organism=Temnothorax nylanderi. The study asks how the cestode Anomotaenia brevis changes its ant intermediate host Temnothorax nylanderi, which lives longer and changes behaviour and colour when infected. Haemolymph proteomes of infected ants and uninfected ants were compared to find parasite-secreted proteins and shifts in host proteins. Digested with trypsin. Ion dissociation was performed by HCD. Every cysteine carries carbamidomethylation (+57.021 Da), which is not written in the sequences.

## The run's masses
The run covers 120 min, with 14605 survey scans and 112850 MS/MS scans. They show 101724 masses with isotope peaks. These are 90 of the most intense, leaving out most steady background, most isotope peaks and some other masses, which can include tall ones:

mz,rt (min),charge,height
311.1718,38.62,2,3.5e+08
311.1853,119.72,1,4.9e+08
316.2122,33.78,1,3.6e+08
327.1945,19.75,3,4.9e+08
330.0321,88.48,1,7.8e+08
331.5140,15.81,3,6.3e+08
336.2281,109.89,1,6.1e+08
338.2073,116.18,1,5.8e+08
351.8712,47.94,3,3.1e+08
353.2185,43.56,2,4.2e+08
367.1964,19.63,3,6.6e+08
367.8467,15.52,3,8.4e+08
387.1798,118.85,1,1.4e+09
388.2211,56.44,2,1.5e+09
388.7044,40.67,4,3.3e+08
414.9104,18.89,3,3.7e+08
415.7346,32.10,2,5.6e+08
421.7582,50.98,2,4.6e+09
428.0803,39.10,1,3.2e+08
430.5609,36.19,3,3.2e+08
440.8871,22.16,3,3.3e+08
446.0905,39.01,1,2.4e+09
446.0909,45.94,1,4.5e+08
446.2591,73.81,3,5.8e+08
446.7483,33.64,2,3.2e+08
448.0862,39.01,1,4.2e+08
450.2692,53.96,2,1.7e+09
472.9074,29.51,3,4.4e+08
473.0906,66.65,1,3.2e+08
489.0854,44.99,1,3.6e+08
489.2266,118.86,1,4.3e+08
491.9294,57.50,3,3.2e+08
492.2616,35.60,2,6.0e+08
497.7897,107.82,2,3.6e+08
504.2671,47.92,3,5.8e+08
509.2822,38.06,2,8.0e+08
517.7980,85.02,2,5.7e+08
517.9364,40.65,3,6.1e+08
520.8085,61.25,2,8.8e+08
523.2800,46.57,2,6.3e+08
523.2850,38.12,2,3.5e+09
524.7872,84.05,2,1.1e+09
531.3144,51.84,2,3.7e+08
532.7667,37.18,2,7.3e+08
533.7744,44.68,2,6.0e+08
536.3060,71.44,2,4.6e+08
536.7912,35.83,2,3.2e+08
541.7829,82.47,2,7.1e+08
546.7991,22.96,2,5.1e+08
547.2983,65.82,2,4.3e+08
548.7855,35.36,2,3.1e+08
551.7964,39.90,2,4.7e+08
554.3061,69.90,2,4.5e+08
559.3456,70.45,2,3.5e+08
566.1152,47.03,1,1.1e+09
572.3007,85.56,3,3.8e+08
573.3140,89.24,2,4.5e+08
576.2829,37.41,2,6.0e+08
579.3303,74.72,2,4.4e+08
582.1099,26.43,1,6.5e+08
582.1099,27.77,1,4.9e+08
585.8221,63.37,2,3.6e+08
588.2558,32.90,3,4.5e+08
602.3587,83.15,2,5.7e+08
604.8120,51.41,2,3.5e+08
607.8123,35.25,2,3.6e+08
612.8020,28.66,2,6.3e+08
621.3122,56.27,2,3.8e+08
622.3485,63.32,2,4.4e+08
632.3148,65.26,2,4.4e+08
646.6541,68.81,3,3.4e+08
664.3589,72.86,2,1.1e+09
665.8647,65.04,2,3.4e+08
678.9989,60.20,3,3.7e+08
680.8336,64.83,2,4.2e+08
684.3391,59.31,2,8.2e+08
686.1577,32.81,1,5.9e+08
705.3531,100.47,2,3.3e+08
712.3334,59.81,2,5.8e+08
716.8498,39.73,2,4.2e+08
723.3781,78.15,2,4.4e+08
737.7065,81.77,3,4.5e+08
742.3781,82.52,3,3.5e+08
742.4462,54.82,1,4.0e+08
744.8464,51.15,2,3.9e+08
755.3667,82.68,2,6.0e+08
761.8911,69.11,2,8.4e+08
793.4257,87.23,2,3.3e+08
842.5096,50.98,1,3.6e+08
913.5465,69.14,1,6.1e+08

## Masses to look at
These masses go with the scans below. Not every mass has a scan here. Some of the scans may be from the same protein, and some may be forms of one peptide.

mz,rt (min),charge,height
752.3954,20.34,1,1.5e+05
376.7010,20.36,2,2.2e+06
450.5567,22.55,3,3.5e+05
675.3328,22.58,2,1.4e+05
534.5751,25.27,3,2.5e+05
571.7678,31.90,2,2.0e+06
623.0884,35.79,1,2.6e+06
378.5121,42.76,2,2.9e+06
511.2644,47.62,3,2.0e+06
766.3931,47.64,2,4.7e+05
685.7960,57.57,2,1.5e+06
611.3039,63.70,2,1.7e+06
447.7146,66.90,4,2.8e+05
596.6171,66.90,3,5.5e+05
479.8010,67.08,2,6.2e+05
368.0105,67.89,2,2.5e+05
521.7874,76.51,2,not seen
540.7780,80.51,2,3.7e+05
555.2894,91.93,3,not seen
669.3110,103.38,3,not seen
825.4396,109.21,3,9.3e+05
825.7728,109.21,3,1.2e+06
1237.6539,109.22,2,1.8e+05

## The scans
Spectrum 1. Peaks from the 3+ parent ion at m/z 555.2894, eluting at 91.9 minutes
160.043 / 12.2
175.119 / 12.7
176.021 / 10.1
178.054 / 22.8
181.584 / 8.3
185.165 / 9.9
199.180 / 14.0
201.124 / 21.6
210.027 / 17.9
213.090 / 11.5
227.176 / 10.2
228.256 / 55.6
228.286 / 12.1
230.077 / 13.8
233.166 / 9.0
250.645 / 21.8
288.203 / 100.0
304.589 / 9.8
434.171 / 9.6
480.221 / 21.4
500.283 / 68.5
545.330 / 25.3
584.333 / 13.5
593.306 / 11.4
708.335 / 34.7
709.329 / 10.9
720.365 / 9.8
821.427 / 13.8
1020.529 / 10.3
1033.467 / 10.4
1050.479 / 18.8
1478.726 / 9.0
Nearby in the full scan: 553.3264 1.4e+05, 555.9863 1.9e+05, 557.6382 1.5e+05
Interpreted peaks:
| m/z | ion |
|---|---|
| 175.119 | y(1) +R |
| 288.203 | y(2) +L |
| 500.283 | y(4) +PD |
| 250.645 | y(4)++ |
| 230.077 | b(2) +ND |
| 480.221 | b(4) +LH |
| 593.306 | b(5) +I |
| 708.335 | b(6) +D |
| 821.427 | b(7) +I |
| 1050.479 | b(9) +ND |
| 1033.467 | b(9)-NH3 |
Best hit: NDLHIDINDIPDLR isolated at M+1
ID confidence: high
Alternatives: none found

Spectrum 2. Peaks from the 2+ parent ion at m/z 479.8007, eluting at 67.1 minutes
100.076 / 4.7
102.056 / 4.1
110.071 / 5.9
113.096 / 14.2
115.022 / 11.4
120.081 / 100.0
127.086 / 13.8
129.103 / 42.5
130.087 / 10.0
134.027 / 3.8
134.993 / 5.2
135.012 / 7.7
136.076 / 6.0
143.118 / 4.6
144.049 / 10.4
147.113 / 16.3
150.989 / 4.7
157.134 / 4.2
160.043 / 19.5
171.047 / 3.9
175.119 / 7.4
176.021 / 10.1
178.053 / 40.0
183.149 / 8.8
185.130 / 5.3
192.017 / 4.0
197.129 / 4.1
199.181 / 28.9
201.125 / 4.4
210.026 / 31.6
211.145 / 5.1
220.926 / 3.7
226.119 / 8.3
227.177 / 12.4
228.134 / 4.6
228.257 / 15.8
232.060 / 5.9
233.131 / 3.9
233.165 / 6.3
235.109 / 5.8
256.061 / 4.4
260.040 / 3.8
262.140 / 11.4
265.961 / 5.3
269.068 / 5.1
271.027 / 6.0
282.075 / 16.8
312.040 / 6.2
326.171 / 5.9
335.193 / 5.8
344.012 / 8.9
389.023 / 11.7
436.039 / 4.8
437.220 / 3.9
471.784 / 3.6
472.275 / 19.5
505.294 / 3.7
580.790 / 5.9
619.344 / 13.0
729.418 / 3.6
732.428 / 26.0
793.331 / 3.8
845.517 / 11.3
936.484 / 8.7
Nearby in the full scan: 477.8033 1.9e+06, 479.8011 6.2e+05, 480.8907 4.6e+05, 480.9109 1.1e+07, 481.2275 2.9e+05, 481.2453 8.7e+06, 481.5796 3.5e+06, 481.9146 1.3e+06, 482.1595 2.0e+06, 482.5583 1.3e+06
Interpreted peaks:
| m/z | ion |
|---|---|
| 147.113 | y(1) +K |
| 335.193 | y(3) +TS |
| 619.344 | y(6) +NGL |
| 732.428 | y(7) +L |
| 845.517 | y(8) +L |
| 227.177 | b(2) +IL |
| 129.103 | y(1)-H2O |
| 130.087 | y(1)-NH3 |
| 199.181 | a(2) |
Best hit: ILLNGLTSK
ID confidence: high
Alternatives: none found

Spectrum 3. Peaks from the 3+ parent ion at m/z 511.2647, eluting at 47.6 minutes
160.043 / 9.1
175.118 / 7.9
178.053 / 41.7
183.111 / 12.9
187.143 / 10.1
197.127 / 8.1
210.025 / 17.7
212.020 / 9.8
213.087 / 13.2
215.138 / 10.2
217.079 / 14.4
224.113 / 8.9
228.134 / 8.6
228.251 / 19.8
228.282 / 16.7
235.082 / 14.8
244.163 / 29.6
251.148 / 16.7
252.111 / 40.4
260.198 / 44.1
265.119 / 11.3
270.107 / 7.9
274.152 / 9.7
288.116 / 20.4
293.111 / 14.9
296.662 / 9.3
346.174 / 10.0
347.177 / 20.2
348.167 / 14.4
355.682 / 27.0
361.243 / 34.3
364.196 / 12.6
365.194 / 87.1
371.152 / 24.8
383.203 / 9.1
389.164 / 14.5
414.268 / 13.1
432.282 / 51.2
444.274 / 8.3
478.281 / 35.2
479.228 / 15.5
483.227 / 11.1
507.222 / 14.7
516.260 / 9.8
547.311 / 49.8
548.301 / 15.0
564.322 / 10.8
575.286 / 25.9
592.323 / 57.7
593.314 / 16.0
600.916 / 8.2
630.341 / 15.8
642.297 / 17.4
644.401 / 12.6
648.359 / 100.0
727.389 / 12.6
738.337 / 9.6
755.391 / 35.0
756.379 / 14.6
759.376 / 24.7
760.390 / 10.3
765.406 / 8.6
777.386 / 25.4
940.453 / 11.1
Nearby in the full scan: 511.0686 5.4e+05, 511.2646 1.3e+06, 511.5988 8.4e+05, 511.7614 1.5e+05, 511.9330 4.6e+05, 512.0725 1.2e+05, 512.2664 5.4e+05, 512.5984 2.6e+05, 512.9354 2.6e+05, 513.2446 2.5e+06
Interpreted peaks:
| m/z | ion |
|---|---|
| 260.198 | y(2) +LK |
| 361.243 | y(3) +T |
| 432.282 | y(4) +A |
| 547.311 | y(5) +D |
| 648.359 | y(6) +T |
| 777.386 | y(7) +E |
| 940.453 | y(8) +Y |
| 228.134 | b(2) +IN |
| 365.194 | b(3) +H |
| 478.281 | b(4) +L |
| 592.323 | b(5) +N |
| 296.662 | b(5)++ |
| 755.391 | b(6) +Y |
| 414.268 | y(4)-H2O |
| 630.341 | y(6)-H2O |
| 759.376 | y(7)-H2O |
| 347.177 | b(3)-H2O |
| 348.167 | b(3)-NH3 |
| 575.286 | b(5)-NH3 |
| 564.322 | a(5) |
| 727.389 | a(6) |
| 187.143 | TL-CO internal |
| 197.127 | TL-H2O internal |
| 215.138 | TL internal |
| 224.113 | NH-CO internal |
| 251.148 | HL internal |
| 252.111 | NH internal |
Best hit: INHLNYETDATLK
ID confidence: high
Alternatives: none found

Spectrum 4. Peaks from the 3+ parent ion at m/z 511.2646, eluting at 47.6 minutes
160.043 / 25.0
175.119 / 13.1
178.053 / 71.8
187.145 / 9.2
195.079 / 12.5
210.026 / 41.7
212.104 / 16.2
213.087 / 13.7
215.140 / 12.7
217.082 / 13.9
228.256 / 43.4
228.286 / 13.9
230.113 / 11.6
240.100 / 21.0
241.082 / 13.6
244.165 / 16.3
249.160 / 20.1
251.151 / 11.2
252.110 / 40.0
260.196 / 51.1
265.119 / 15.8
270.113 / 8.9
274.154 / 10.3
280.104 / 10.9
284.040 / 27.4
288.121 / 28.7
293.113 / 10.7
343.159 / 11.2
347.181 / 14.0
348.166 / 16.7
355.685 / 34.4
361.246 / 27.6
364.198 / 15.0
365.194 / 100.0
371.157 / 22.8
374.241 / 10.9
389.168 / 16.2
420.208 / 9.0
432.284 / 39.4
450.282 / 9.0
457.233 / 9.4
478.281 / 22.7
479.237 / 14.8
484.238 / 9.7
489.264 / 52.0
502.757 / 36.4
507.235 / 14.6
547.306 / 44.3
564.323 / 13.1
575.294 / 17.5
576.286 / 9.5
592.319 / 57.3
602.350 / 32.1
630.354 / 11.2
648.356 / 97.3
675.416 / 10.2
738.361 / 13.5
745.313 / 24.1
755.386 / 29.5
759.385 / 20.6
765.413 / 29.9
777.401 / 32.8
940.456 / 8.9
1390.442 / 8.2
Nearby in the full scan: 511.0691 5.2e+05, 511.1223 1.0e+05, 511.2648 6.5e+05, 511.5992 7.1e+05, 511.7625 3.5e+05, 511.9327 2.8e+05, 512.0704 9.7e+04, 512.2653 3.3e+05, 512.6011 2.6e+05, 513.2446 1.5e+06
Same precursor as scan 3 and at about the same time. The peaks in common include scan 3's b(6), y(2), y(3), y(4), y(5), y(6), y(7) and y(8).
Interpreted peaks:
| m/z | ion |
|---|---|
| 260.196 | y(2) +LK |
| 361.246 | y(3) +T |
| 432.284 | y(4) +A |
| 547.306 | y(5) +D |
| 274.154 | y(5)++ |
| 648.356 | y(6) +T |
| 777.401 | y(7) +E |
| 940.456 | y(8) +Y |
| 365.194 | b(3) +INH |
| 478.281 | b(4) +L |
| 592.319 | b(5) +N |
| 755.386 | b(6) +Y |
| 630.354 | y(6)-H2O |
| 759.385 | y(7)-H2O |
| 347.181 | b(3)-H2O |
| 348.166 | b(3)-NH3 |
| 575.294 | b(5)-NH3 |
| 738.361 | b(6)-NH3 |
| 484.238 | b(8)-H2O++ |
| 450.282 | a(4) |
| 564.323 | a(5) |
| 187.145 | TL-CO internal |
| 215.140 | TL internal |
| 217.082 | TD internal |
| 251.151 | HL internal |
| 252.110 | NH internal |
| 265.119 | YE-CO internal |
| 288.121 | TDA internal |
| 293.113 | YE internal |
| 389.168 | TDAT internal |
| 479.237 | NHLN internal |
Best hit: INHLNYETDATLK
ID confidence: high
Alternatives: none found
Likely interfering peptide: QEYIDNLK, 2+, precursor 511.76. Ions: y(3) 374.241, y(4) 489.264, y(5) 602.350, y(6) 765.413

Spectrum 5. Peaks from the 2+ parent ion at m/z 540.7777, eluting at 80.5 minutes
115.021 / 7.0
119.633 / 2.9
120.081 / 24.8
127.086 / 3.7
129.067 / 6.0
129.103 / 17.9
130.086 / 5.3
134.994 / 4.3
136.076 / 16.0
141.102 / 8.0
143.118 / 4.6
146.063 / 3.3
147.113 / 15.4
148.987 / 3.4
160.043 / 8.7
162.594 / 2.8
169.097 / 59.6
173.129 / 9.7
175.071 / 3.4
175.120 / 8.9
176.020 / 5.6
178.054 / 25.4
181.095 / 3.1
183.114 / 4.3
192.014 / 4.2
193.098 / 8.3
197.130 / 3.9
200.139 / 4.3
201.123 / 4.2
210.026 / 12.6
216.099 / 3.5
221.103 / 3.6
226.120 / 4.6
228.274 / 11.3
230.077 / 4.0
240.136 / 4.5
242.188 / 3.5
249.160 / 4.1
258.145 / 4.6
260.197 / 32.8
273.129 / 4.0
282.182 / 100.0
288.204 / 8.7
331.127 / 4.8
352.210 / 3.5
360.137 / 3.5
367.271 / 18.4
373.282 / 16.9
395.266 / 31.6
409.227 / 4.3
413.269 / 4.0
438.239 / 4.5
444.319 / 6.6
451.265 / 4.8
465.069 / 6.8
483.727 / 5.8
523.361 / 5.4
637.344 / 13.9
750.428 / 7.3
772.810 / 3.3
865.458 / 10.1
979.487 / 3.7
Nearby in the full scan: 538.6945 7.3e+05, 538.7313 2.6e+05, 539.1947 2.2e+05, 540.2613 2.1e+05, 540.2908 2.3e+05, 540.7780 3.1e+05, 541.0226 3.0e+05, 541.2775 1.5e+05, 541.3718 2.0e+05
Interpreted peaks:
| m/z | ion |
|---|---|
| 175.120 | y(1) +R |
| 288.204 | y(2) +L |
| 451.265 | y(3) +Y |
| 637.344 | y(4) +W |
| 750.428 | y(5) +L |
| 865.458 | y(6) +D |
| 979.487 | y(7) +N |
| 216.099 | b(2) +TN |
| 331.127 | b(3) +D |
| 136.076 | imm Y |
Best hit: TNDLWYLR
ID confidence: fairly high
Alternatives: none found

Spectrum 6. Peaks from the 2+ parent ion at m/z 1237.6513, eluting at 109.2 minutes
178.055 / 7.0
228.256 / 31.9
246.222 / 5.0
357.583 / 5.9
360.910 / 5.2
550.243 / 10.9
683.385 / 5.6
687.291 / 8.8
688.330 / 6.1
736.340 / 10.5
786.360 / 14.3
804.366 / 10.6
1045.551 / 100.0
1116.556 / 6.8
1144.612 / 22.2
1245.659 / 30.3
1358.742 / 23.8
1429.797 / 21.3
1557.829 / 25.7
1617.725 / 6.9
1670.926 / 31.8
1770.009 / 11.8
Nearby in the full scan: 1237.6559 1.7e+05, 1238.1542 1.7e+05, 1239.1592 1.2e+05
Interpreted peaks:
| m/z | ion |
|---|---|
| 550.243 | y(4) |
| 736.340 | y(6) +SV |
| 1045.551 | y(9) +PVI |
| 1144.612 | y(10) +V |
| 1245.659 | y(11) +T |
| 1358.742 | y(12) +L |
| 1429.797 | y(13) +A |
| 1557.829 | y(14) +Q |
| 1670.926 | y(15) +L |
| 1770.009 | y(16) +V |
| 804.366 | b(9) |
| 1116.556 | b(12) +LQA |
| 687.291 | b(8)-H2O |
| 786.360 | b(9)-H2O |
Best hit: TATGESSAVLQALTVPVISVSQCR
ID confidence: fairly high
Alternatives: none found

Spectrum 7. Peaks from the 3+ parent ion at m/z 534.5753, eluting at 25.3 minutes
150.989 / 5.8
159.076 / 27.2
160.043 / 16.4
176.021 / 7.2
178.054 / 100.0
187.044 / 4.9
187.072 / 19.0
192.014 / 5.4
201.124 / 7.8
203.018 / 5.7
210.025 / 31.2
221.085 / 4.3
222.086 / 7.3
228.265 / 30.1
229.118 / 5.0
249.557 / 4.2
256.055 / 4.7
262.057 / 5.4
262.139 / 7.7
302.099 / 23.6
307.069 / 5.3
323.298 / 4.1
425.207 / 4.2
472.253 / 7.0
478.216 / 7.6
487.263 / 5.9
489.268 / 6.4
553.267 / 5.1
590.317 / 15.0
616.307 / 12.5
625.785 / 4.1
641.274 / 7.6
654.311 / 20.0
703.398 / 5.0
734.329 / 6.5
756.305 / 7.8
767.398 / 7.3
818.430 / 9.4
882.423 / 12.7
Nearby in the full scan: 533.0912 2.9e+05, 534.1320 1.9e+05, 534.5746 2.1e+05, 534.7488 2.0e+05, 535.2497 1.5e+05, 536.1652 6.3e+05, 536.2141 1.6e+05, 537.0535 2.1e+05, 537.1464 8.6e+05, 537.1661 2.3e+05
Interpreted peaks:
| m/z | ion |
|---|---|
| 262.139 | y(2) +DK |
| 478.216 | y(4) +DT |
| 641.274 | y(5) +Y |
| 756.305 | y(6) +D |
| 472.253 | b(4) |
| 616.307 | b(6) +SG |
Best hit: RDLSSGTQDYDTDK isolated at M+1
ID confidence: fairly high
Alternatives: none found

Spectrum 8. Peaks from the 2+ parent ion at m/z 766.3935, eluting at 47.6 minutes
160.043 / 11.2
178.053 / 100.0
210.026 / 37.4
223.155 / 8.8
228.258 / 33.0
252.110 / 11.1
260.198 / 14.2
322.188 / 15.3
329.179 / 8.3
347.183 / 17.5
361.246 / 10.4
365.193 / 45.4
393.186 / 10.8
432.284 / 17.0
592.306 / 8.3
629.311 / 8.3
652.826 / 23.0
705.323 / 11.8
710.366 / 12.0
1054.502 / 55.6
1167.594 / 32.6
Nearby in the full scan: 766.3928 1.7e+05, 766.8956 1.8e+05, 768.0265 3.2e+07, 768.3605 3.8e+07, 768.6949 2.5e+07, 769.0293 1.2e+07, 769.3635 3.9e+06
Same neutral mass as scan 3, in a different charge state and at about the same time. The peaks in common include scan 3's b(3), y(2), y(3) and y(4).
Interpreted peaks:
| m/z | ion |
|---|---|
| 260.198 | y(2) +LK |
| 361.246 | y(3) +T |
| 432.284 | y(4) +A |
| 1054.502 | y(9) |
| 1167.594 | y(10) +L |
| 652.826 | y(11)++ +H |
| 365.193 | b(3) +INH |
| 347.183 | b(3)-H2O |
| 252.110 | NH internal |
Best hit: INHLNYETDATLK
ID confidence: high
Alternatives: none found

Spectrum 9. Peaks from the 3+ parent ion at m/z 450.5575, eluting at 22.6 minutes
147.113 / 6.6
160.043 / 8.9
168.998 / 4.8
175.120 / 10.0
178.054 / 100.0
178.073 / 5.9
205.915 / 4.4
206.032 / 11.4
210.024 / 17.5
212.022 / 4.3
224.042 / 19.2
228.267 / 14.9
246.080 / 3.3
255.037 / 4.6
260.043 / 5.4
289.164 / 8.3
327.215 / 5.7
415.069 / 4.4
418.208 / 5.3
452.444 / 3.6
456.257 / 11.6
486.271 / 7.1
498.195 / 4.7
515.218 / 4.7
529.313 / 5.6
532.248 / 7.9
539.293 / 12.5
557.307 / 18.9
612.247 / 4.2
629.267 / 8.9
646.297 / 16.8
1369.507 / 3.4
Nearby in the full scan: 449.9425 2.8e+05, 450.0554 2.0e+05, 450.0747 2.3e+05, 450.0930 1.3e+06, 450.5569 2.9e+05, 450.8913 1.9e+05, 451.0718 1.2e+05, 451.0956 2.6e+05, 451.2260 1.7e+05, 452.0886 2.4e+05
Interpreted peaks:
| m/z | ion |
|---|---|
| 175.120 | y(1) +R |
| 289.164 | y(2) +N |
| 418.208 | y(3) +E |
| 532.248 | y(4) +N |
| 646.297 | y(5) +N |
| 327.215 | b(3) +RAV |
| 456.257 | b(4) +E |
| 557.307 | b(5) +T |
| 515.218 | y(4)-NH3 |
| 629.267 | y(5)-NH3 |
| 539.293 | b(5)-H2O |
| 529.313 | a(5) |
Best hit: RAVETFNNENR
ID confidence: high
Alternatives: none found

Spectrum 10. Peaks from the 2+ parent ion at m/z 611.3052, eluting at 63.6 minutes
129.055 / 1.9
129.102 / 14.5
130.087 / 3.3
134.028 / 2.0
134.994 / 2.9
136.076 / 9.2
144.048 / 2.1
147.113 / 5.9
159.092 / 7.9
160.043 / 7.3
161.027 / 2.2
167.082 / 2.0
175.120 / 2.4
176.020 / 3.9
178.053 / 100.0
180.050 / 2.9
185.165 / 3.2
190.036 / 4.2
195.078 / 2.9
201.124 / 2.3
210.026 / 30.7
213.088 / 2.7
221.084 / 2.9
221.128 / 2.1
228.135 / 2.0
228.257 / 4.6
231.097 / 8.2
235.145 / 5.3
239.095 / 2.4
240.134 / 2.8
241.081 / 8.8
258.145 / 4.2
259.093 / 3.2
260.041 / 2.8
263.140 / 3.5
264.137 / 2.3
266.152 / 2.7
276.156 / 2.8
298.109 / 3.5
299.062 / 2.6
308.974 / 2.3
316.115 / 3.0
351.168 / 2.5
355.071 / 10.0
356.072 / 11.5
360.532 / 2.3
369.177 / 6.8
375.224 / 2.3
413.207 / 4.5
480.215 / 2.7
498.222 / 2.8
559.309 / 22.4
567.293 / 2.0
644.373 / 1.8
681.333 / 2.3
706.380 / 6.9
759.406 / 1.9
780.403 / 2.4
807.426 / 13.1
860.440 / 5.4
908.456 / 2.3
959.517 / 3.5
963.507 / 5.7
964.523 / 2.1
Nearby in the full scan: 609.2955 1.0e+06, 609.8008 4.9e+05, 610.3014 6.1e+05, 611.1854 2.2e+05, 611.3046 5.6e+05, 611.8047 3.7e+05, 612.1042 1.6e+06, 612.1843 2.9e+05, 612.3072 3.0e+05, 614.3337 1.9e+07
Interpreted peaks:
| m/z | ion |
|---|---|
| 147.113 | y(1) +K |
| 276.156 | y(2) +E |
| 375.224 | y(3) +V |
| 559.309 | y(5) +PS |
| 706.380 | y(6) +F |
| 807.426 | y(7) +T |
| 963.507 | y(9) +GV |
| 259.093 | b(2) +EE |
| 316.115 | b(3) +G |
| 129.102 | y(1)-H2O |
| 130.087 | y(1)-NH3 |
| 258.145 | y(2)-H2O |
| 241.081 | b(2)-H2O |
| 498.222 | b(5)-H2O |
| 231.097 | a(2) |
| 413.207 | PSVE internal |
Best hit: EEGVTFPSVEK
ID confidence: high
Alternatives: none found

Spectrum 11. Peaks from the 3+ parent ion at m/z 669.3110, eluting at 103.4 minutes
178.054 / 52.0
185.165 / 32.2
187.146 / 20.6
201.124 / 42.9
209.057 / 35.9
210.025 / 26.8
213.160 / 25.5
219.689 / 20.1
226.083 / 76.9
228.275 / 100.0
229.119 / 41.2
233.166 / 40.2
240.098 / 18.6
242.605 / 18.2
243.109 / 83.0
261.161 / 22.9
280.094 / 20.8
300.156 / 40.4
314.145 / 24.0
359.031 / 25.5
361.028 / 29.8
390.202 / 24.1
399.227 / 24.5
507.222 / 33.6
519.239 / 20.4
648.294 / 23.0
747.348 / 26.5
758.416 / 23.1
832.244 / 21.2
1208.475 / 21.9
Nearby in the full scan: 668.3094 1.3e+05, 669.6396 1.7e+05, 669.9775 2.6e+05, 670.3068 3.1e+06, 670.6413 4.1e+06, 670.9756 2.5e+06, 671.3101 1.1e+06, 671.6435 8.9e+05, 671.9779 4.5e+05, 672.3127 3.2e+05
Interpreted peaks: none made
Best hit: unknown

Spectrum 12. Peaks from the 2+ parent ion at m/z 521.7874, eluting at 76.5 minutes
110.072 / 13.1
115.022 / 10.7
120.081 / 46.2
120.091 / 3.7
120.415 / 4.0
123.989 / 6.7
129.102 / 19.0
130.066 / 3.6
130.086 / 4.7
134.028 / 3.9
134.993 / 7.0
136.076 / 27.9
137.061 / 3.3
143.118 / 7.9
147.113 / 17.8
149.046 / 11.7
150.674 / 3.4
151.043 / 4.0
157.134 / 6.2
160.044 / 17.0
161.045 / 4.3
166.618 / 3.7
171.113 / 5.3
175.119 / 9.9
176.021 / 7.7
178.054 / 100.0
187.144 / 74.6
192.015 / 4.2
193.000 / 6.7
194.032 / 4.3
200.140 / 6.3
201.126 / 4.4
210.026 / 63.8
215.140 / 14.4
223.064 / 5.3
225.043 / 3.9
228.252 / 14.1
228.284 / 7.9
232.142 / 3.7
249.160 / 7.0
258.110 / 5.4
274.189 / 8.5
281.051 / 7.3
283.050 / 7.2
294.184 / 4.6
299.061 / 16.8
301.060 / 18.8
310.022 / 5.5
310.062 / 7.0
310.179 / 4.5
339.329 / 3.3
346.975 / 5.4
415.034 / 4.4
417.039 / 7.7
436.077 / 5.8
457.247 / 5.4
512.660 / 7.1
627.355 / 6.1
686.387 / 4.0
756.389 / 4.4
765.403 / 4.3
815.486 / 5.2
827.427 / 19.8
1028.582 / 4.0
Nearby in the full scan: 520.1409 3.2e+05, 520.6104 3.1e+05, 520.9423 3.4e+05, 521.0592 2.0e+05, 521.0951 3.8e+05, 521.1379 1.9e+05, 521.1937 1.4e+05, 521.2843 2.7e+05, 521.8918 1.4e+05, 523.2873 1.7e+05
Interpreted peaks:
| m/z | ion |
|---|---|
| 147.113 | y(1) +K |
| 310.179 | y(2) +Y |
| 457.247 | y(3) +F |
| 627.355 | y(5) +GL |
| 756.389 | y(6) +E |
| 827.427 | y(7) +A |
| 215.140 | b(2) +TL |
| 129.102 | y(1)-H2O |
| 130.086 | y(1)-NH3 |
| 187.144 | a(2) |
| 258.110 | AEG internal |
| 120.081 | imm F |
| 136.076 | imm Y |
Best hit: TLAEGLFYK isolated at M+1
ID confidence: fairly high
Alternatives: none found

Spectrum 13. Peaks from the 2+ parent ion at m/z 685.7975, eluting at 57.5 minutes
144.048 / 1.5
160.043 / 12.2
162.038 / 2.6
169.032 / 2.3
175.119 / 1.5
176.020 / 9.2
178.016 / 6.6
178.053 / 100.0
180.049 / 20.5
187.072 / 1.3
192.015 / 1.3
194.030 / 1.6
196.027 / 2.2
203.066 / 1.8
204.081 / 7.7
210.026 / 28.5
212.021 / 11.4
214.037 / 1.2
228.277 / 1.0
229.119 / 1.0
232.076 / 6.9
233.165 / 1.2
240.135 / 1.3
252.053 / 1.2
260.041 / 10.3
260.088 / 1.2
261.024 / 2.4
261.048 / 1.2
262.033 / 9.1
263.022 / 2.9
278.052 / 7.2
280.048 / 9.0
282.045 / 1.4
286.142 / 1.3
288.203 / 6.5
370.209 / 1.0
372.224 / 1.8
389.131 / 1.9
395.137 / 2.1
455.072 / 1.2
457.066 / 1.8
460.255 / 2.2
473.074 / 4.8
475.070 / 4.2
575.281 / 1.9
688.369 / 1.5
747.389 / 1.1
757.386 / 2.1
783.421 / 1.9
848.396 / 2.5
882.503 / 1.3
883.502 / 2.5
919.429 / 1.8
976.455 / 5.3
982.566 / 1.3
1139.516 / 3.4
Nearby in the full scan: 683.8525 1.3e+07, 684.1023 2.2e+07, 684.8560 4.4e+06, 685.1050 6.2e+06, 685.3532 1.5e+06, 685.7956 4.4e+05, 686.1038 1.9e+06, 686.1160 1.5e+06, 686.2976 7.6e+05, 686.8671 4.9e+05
Interpreted peaks:
| m/z | ion |
|---|---|
| 175.119 | y(1) +R |
| 288.203 | y(2) +L |
| 460.255 | y(4) +GD |
| 575.281 | y(5) +D |
| 688.369 | y(6) +I |
| 848.396 | y(7) +C |
| 919.429 | y(8) +A |
| 976.455 | y(9) +G |
| 1139.516 | y(10) +Y |
| 232.076 | b(2) +CA |
| 395.137 | b(3) +Y |
| 204.081 | a(2) |
Best hit: CAYGACIDGDLR
ID confidence: fairly high
Alternatives: none found

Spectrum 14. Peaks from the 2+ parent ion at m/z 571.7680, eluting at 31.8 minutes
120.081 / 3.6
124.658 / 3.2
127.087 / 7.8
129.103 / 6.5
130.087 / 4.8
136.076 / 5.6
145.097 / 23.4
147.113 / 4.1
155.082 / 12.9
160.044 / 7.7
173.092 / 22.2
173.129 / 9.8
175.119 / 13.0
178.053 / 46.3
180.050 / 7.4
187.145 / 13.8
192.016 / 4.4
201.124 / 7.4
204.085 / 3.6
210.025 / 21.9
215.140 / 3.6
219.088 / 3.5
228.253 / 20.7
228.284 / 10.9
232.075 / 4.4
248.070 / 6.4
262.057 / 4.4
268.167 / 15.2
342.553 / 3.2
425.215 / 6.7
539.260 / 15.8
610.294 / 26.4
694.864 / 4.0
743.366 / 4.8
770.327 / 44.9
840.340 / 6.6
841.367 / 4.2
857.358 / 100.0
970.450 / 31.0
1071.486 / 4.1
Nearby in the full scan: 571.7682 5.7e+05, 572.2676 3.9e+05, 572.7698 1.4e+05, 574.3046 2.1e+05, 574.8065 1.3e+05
Interpreted peaks:
| m/z | ion |
|---|---|
| 175.119 | y(1) +R |
| 425.215 | y(3) +SY |
| 539.260 | y(4) +N |
| 610.294 | y(5) +A |
| 770.327 | y(6) +C |
| 857.358 | y(7) +S |
| 970.450 | y(8) +L |
| 1071.486 | y(9) +T |
| 173.092 | b(2) +AT |
| 840.340 | y(7)-NH3 |
| 155.082 | b(2)-H2O |
| 268.167 | b(3)-H2O |
| 145.097 | a(2) |
| 173.129 | LS-CO internal |
| 187.145 | TL-CO internal |
| 201.124 | LS internal |
| 215.140 | TL internal |
| 232.075 | CA internal |
| 248.070 | SC internal |
| 136.076 | imm Y |
Best hit: ATLSCANSYR
ID confidence: high
Alternatives: none found

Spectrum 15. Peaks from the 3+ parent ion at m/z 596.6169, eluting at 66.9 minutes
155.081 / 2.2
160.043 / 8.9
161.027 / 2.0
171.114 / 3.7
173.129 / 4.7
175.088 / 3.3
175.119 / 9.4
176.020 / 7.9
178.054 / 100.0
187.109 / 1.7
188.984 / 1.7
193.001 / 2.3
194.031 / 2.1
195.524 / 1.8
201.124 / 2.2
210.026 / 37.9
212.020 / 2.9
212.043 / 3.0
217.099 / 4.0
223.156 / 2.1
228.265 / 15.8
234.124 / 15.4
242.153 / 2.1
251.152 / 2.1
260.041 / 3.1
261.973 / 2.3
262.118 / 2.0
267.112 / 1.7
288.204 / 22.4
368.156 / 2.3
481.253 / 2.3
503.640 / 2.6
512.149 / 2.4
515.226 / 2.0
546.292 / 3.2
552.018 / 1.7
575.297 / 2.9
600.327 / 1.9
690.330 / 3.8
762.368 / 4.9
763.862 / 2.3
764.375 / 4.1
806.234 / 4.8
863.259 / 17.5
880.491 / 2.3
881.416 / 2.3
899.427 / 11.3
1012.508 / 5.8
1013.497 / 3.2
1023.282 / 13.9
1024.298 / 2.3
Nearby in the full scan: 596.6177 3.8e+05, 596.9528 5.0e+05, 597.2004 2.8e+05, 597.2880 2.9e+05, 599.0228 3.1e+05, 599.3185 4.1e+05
Interpreted peaks:
| m/z | ion |
|---|---|
| 175.119 | y(1) +R |
| 288.204 | y(2) +I |
| 546.292 | y(4) +EE |
| 762.368 | y(6) +TD |
| 899.427 | y(7) +H |
| 1012.508 | y(8) +L |
| 575.297 | y(9)++ +H |
| 690.330 | y(11)++ +TE |
| 763.862 | y(12)++ +F |
| 262.118 | b(2) +NF |
| 881.416 | y(7)-H2O |
| 234.124 | a(2) |
| 368.156 | TEH internal |
| 515.226 | FTEH internal |
Best hit: NFFTEHLHTDEEIR
ID confidence: high
Alternatives: none found

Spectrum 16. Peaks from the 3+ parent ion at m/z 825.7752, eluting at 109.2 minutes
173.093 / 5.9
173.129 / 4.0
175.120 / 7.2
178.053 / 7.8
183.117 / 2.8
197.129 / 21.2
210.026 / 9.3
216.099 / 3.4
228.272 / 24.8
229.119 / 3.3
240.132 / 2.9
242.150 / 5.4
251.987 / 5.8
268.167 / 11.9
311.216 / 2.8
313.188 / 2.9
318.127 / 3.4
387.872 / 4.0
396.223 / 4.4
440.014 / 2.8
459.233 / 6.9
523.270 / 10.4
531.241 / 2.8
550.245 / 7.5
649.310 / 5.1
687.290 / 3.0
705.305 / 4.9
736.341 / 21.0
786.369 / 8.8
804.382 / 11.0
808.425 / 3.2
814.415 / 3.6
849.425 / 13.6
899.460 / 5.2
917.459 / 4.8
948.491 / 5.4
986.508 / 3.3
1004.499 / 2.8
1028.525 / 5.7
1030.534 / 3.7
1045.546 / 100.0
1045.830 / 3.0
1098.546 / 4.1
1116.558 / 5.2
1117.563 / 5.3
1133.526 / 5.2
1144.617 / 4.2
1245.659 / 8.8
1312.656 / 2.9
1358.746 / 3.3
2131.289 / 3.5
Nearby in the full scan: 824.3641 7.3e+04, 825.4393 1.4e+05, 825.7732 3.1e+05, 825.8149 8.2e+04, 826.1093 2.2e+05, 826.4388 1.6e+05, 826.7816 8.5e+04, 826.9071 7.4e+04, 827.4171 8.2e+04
Interpreted peaks:
| m/z | ion |
|---|---|
| 175.120 | y(1) +R |
| 550.245 | y(4) +SQC |
| 649.310 | y(5) +V |
| 736.341 | y(6) +S |
| 849.425 | y(7) +I |
| 948.491 | y(8) +V |
| 1045.546 | y(9) +P |
| 523.270 | y(9)++ |
| 1144.617 | y(10) +V |
| 1245.659 | y(11) +T |
| 1358.746 | y(12) +L |
| 173.093 | b(2) +TA |
| 705.305 | b(8) |
| 804.382 | b(9) +V |
| 917.459 | b(10) +L |
| 1116.558 | b(12) +QA |
| 318.127 | y(2)-NH3 |
| 1028.525 | y(9)-NH3 |
| 687.290 | b(8)-H2O |
| 786.369 | b(9)-H2O |
| 899.460 | b(10)-H2O |
| 1098.546 | b(12)-H2O |
| 1312.656 | b(14)-H2O |
| 197.129 | VP internal |
| 216.099 | SQ internal |
| 242.150 | LQ internal |
| 313.188 | LQA internal |
| 1117.563 | b(12) M+1 |
Best hit: TATGESSAVLQALTVPVISVSQCR isolated at M+1
ID confidence: high
Alternatives: none found

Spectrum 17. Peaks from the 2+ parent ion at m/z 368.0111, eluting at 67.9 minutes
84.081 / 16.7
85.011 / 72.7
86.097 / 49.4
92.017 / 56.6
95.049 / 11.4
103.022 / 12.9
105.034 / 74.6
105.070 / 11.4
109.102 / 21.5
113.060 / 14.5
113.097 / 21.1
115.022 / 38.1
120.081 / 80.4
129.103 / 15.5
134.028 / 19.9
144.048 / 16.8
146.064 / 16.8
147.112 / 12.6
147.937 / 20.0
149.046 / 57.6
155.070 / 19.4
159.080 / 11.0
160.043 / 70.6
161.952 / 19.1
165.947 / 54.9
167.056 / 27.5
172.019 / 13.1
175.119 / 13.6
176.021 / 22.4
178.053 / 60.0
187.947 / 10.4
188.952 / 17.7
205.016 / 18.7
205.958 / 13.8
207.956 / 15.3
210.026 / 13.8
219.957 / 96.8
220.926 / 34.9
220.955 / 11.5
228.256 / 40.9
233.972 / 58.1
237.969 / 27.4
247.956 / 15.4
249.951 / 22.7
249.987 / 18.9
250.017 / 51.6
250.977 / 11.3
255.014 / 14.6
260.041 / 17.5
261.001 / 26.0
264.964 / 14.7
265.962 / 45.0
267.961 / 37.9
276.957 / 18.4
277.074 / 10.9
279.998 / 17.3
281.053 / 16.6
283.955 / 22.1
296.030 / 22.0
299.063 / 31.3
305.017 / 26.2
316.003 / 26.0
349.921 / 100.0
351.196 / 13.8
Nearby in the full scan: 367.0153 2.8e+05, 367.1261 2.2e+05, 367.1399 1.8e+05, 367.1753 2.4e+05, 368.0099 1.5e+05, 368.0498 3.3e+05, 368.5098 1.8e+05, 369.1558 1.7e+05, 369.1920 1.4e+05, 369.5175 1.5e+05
Interpreted peaks: none made
Best hit: unknown

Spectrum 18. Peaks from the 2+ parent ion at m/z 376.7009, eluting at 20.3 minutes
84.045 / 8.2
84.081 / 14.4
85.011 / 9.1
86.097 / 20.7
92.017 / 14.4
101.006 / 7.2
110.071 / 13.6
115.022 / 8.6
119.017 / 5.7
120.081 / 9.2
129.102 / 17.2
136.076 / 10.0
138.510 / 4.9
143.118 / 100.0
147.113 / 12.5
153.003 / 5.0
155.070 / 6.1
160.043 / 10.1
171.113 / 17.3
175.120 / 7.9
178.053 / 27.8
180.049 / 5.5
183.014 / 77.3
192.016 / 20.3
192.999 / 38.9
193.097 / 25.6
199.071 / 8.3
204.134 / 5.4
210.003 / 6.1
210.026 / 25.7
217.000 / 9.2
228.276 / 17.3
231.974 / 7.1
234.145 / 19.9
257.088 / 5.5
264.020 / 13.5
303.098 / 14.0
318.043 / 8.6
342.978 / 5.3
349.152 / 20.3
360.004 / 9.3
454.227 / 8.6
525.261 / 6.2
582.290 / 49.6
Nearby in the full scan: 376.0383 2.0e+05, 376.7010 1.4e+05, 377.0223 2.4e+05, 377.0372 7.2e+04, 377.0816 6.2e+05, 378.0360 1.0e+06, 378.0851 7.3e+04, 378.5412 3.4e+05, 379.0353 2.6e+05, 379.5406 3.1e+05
Interpreted peaks:
| m/z | ion |
|---|---|
| 147.113 | y(1) +K |
| 234.145 | y(2) +S |
| 454.227 | y(4) +YG |
| 525.261 | y(5) +A |
| 582.290 | y(6) +G |
| 171.113 | b(2) +LG |
| 129.102 | y(1)-H2O |
| 143.118 | a(2) |
| 349.152 | GGAY internal |
| 84.081 | imm K-NH3 |
| 86.097 | imm L/I |
| 136.076 | imm Y |
Best hit: LGGAYGSK
ID confidence: fairly high
Alternatives: none found

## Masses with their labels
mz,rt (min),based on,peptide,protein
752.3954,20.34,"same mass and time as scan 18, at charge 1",LGGAYGSK,Indole-3-acetaldehyde oxidase (A0A4S2KK85)
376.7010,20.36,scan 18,LGGAYGSK,Indole-3-acetaldehyde oxidase (A0A4S2KK85)
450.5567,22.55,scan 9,RAVETFNNENR,Indole-3-acetaldehyde oxidase (A0A4S2KK85)
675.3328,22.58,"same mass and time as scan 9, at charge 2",RAVETFNNENR,Indole-3-acetaldehyde oxidase (A0A4S2KK85)
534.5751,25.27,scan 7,RDLSSGTQDYDTDK isolated at M+1,Indole-3-acetaldehyde oxidase (A0A4S2KK85)
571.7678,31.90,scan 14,ATLSCANSYR,Pseudouridylate synthase 1 homolog (A0A4V3SAD6)
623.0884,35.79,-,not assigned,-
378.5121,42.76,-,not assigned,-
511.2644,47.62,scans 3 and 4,INHLNYETDATLK,Acireductone dioxygenase (A0A6J1Q9W1)
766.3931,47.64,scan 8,INHLNYETDATLK,Acireductone dioxygenase (A0A6J1Q9W1)
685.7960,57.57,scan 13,CAYGACIDGDLR,Pseudouridylate synthase 1 homolog (A0A4V3SAD6) (or a close relative)
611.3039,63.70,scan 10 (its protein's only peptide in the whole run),EEGVTFPSVEK,Fatty acid synthase (A0A4S2KFV1) (rests on one peptide)
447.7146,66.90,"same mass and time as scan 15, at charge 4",NFFTEHLHTDEEIR,Acireductone dioxygenase (A0A6J1Q9W1)
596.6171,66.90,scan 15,NFFTEHLHTDEEIR,Acireductone dioxygenase (A0A6J1Q9W1)
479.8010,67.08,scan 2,ILLNGLTSK,Indole-3-acetaldehyde oxidase (A0A4S2KK85)
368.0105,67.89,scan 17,not assigned,-
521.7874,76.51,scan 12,TLAEGLFYK isolated at M+1,Indole-3-acetaldehyde oxidase (A0A4S2KK85)
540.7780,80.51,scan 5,TNDLWYLR,Pseudouridylate synthase 1 homolog (A0A4V3SAD6)
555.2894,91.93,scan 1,NDLHIDINDIPDLR isolated at M+1,Indole-3-acetaldehyde oxidase (A0A4S2KK85)
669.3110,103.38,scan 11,not assigned,-
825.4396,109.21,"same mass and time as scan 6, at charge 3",TATGESSAVLQALTVPVISVSQCR,Pseudouridylate synthase 1 homolog (A0A4V3SAD6)
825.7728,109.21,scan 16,TATGESSAVLQALTVPVISVSQCR isolated at M+1,Pseudouridylate synthase 1 homolog (A0A4V3SAD6)
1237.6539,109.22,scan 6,TATGESSAVLQALTVPVISVSQCR,Pseudouridylate synthase 1 homolog (A0A4V3SAD6)

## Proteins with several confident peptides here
- Scans 1, 2, 7, 9, 12 and 18: 6 peptides of Indole-3-acetaldehyde oxidase (DBV15_07465, A0A4S2KK85, Temnothorax longispinosus). These scans cover residues 242-255, 474-482, 505-518, 928-938, 1239-1247 and 2193-2200 of its 2693 residues.
- Scans 3, 4, 8 and 15: 2 peptides of Acireductone dioxygenase (LOC112458629, A0A6J1Q9W1, Temnothorax curvispinosus). These scans cover residues 42-54 and 84-97 of its 185 residues.
- Scans 5, 6, 13, 14 and 16: 4 peptides of Pseudouridylate synthase 1 homolog (DBV15_04834, A0A4V3SAD6, Temnothorax longispinosus). These scans cover residues 670-681, 823-832, 1027-1050 and 1090-1097 of its 1131 residues. 1 of the peptides could also come from a close relative.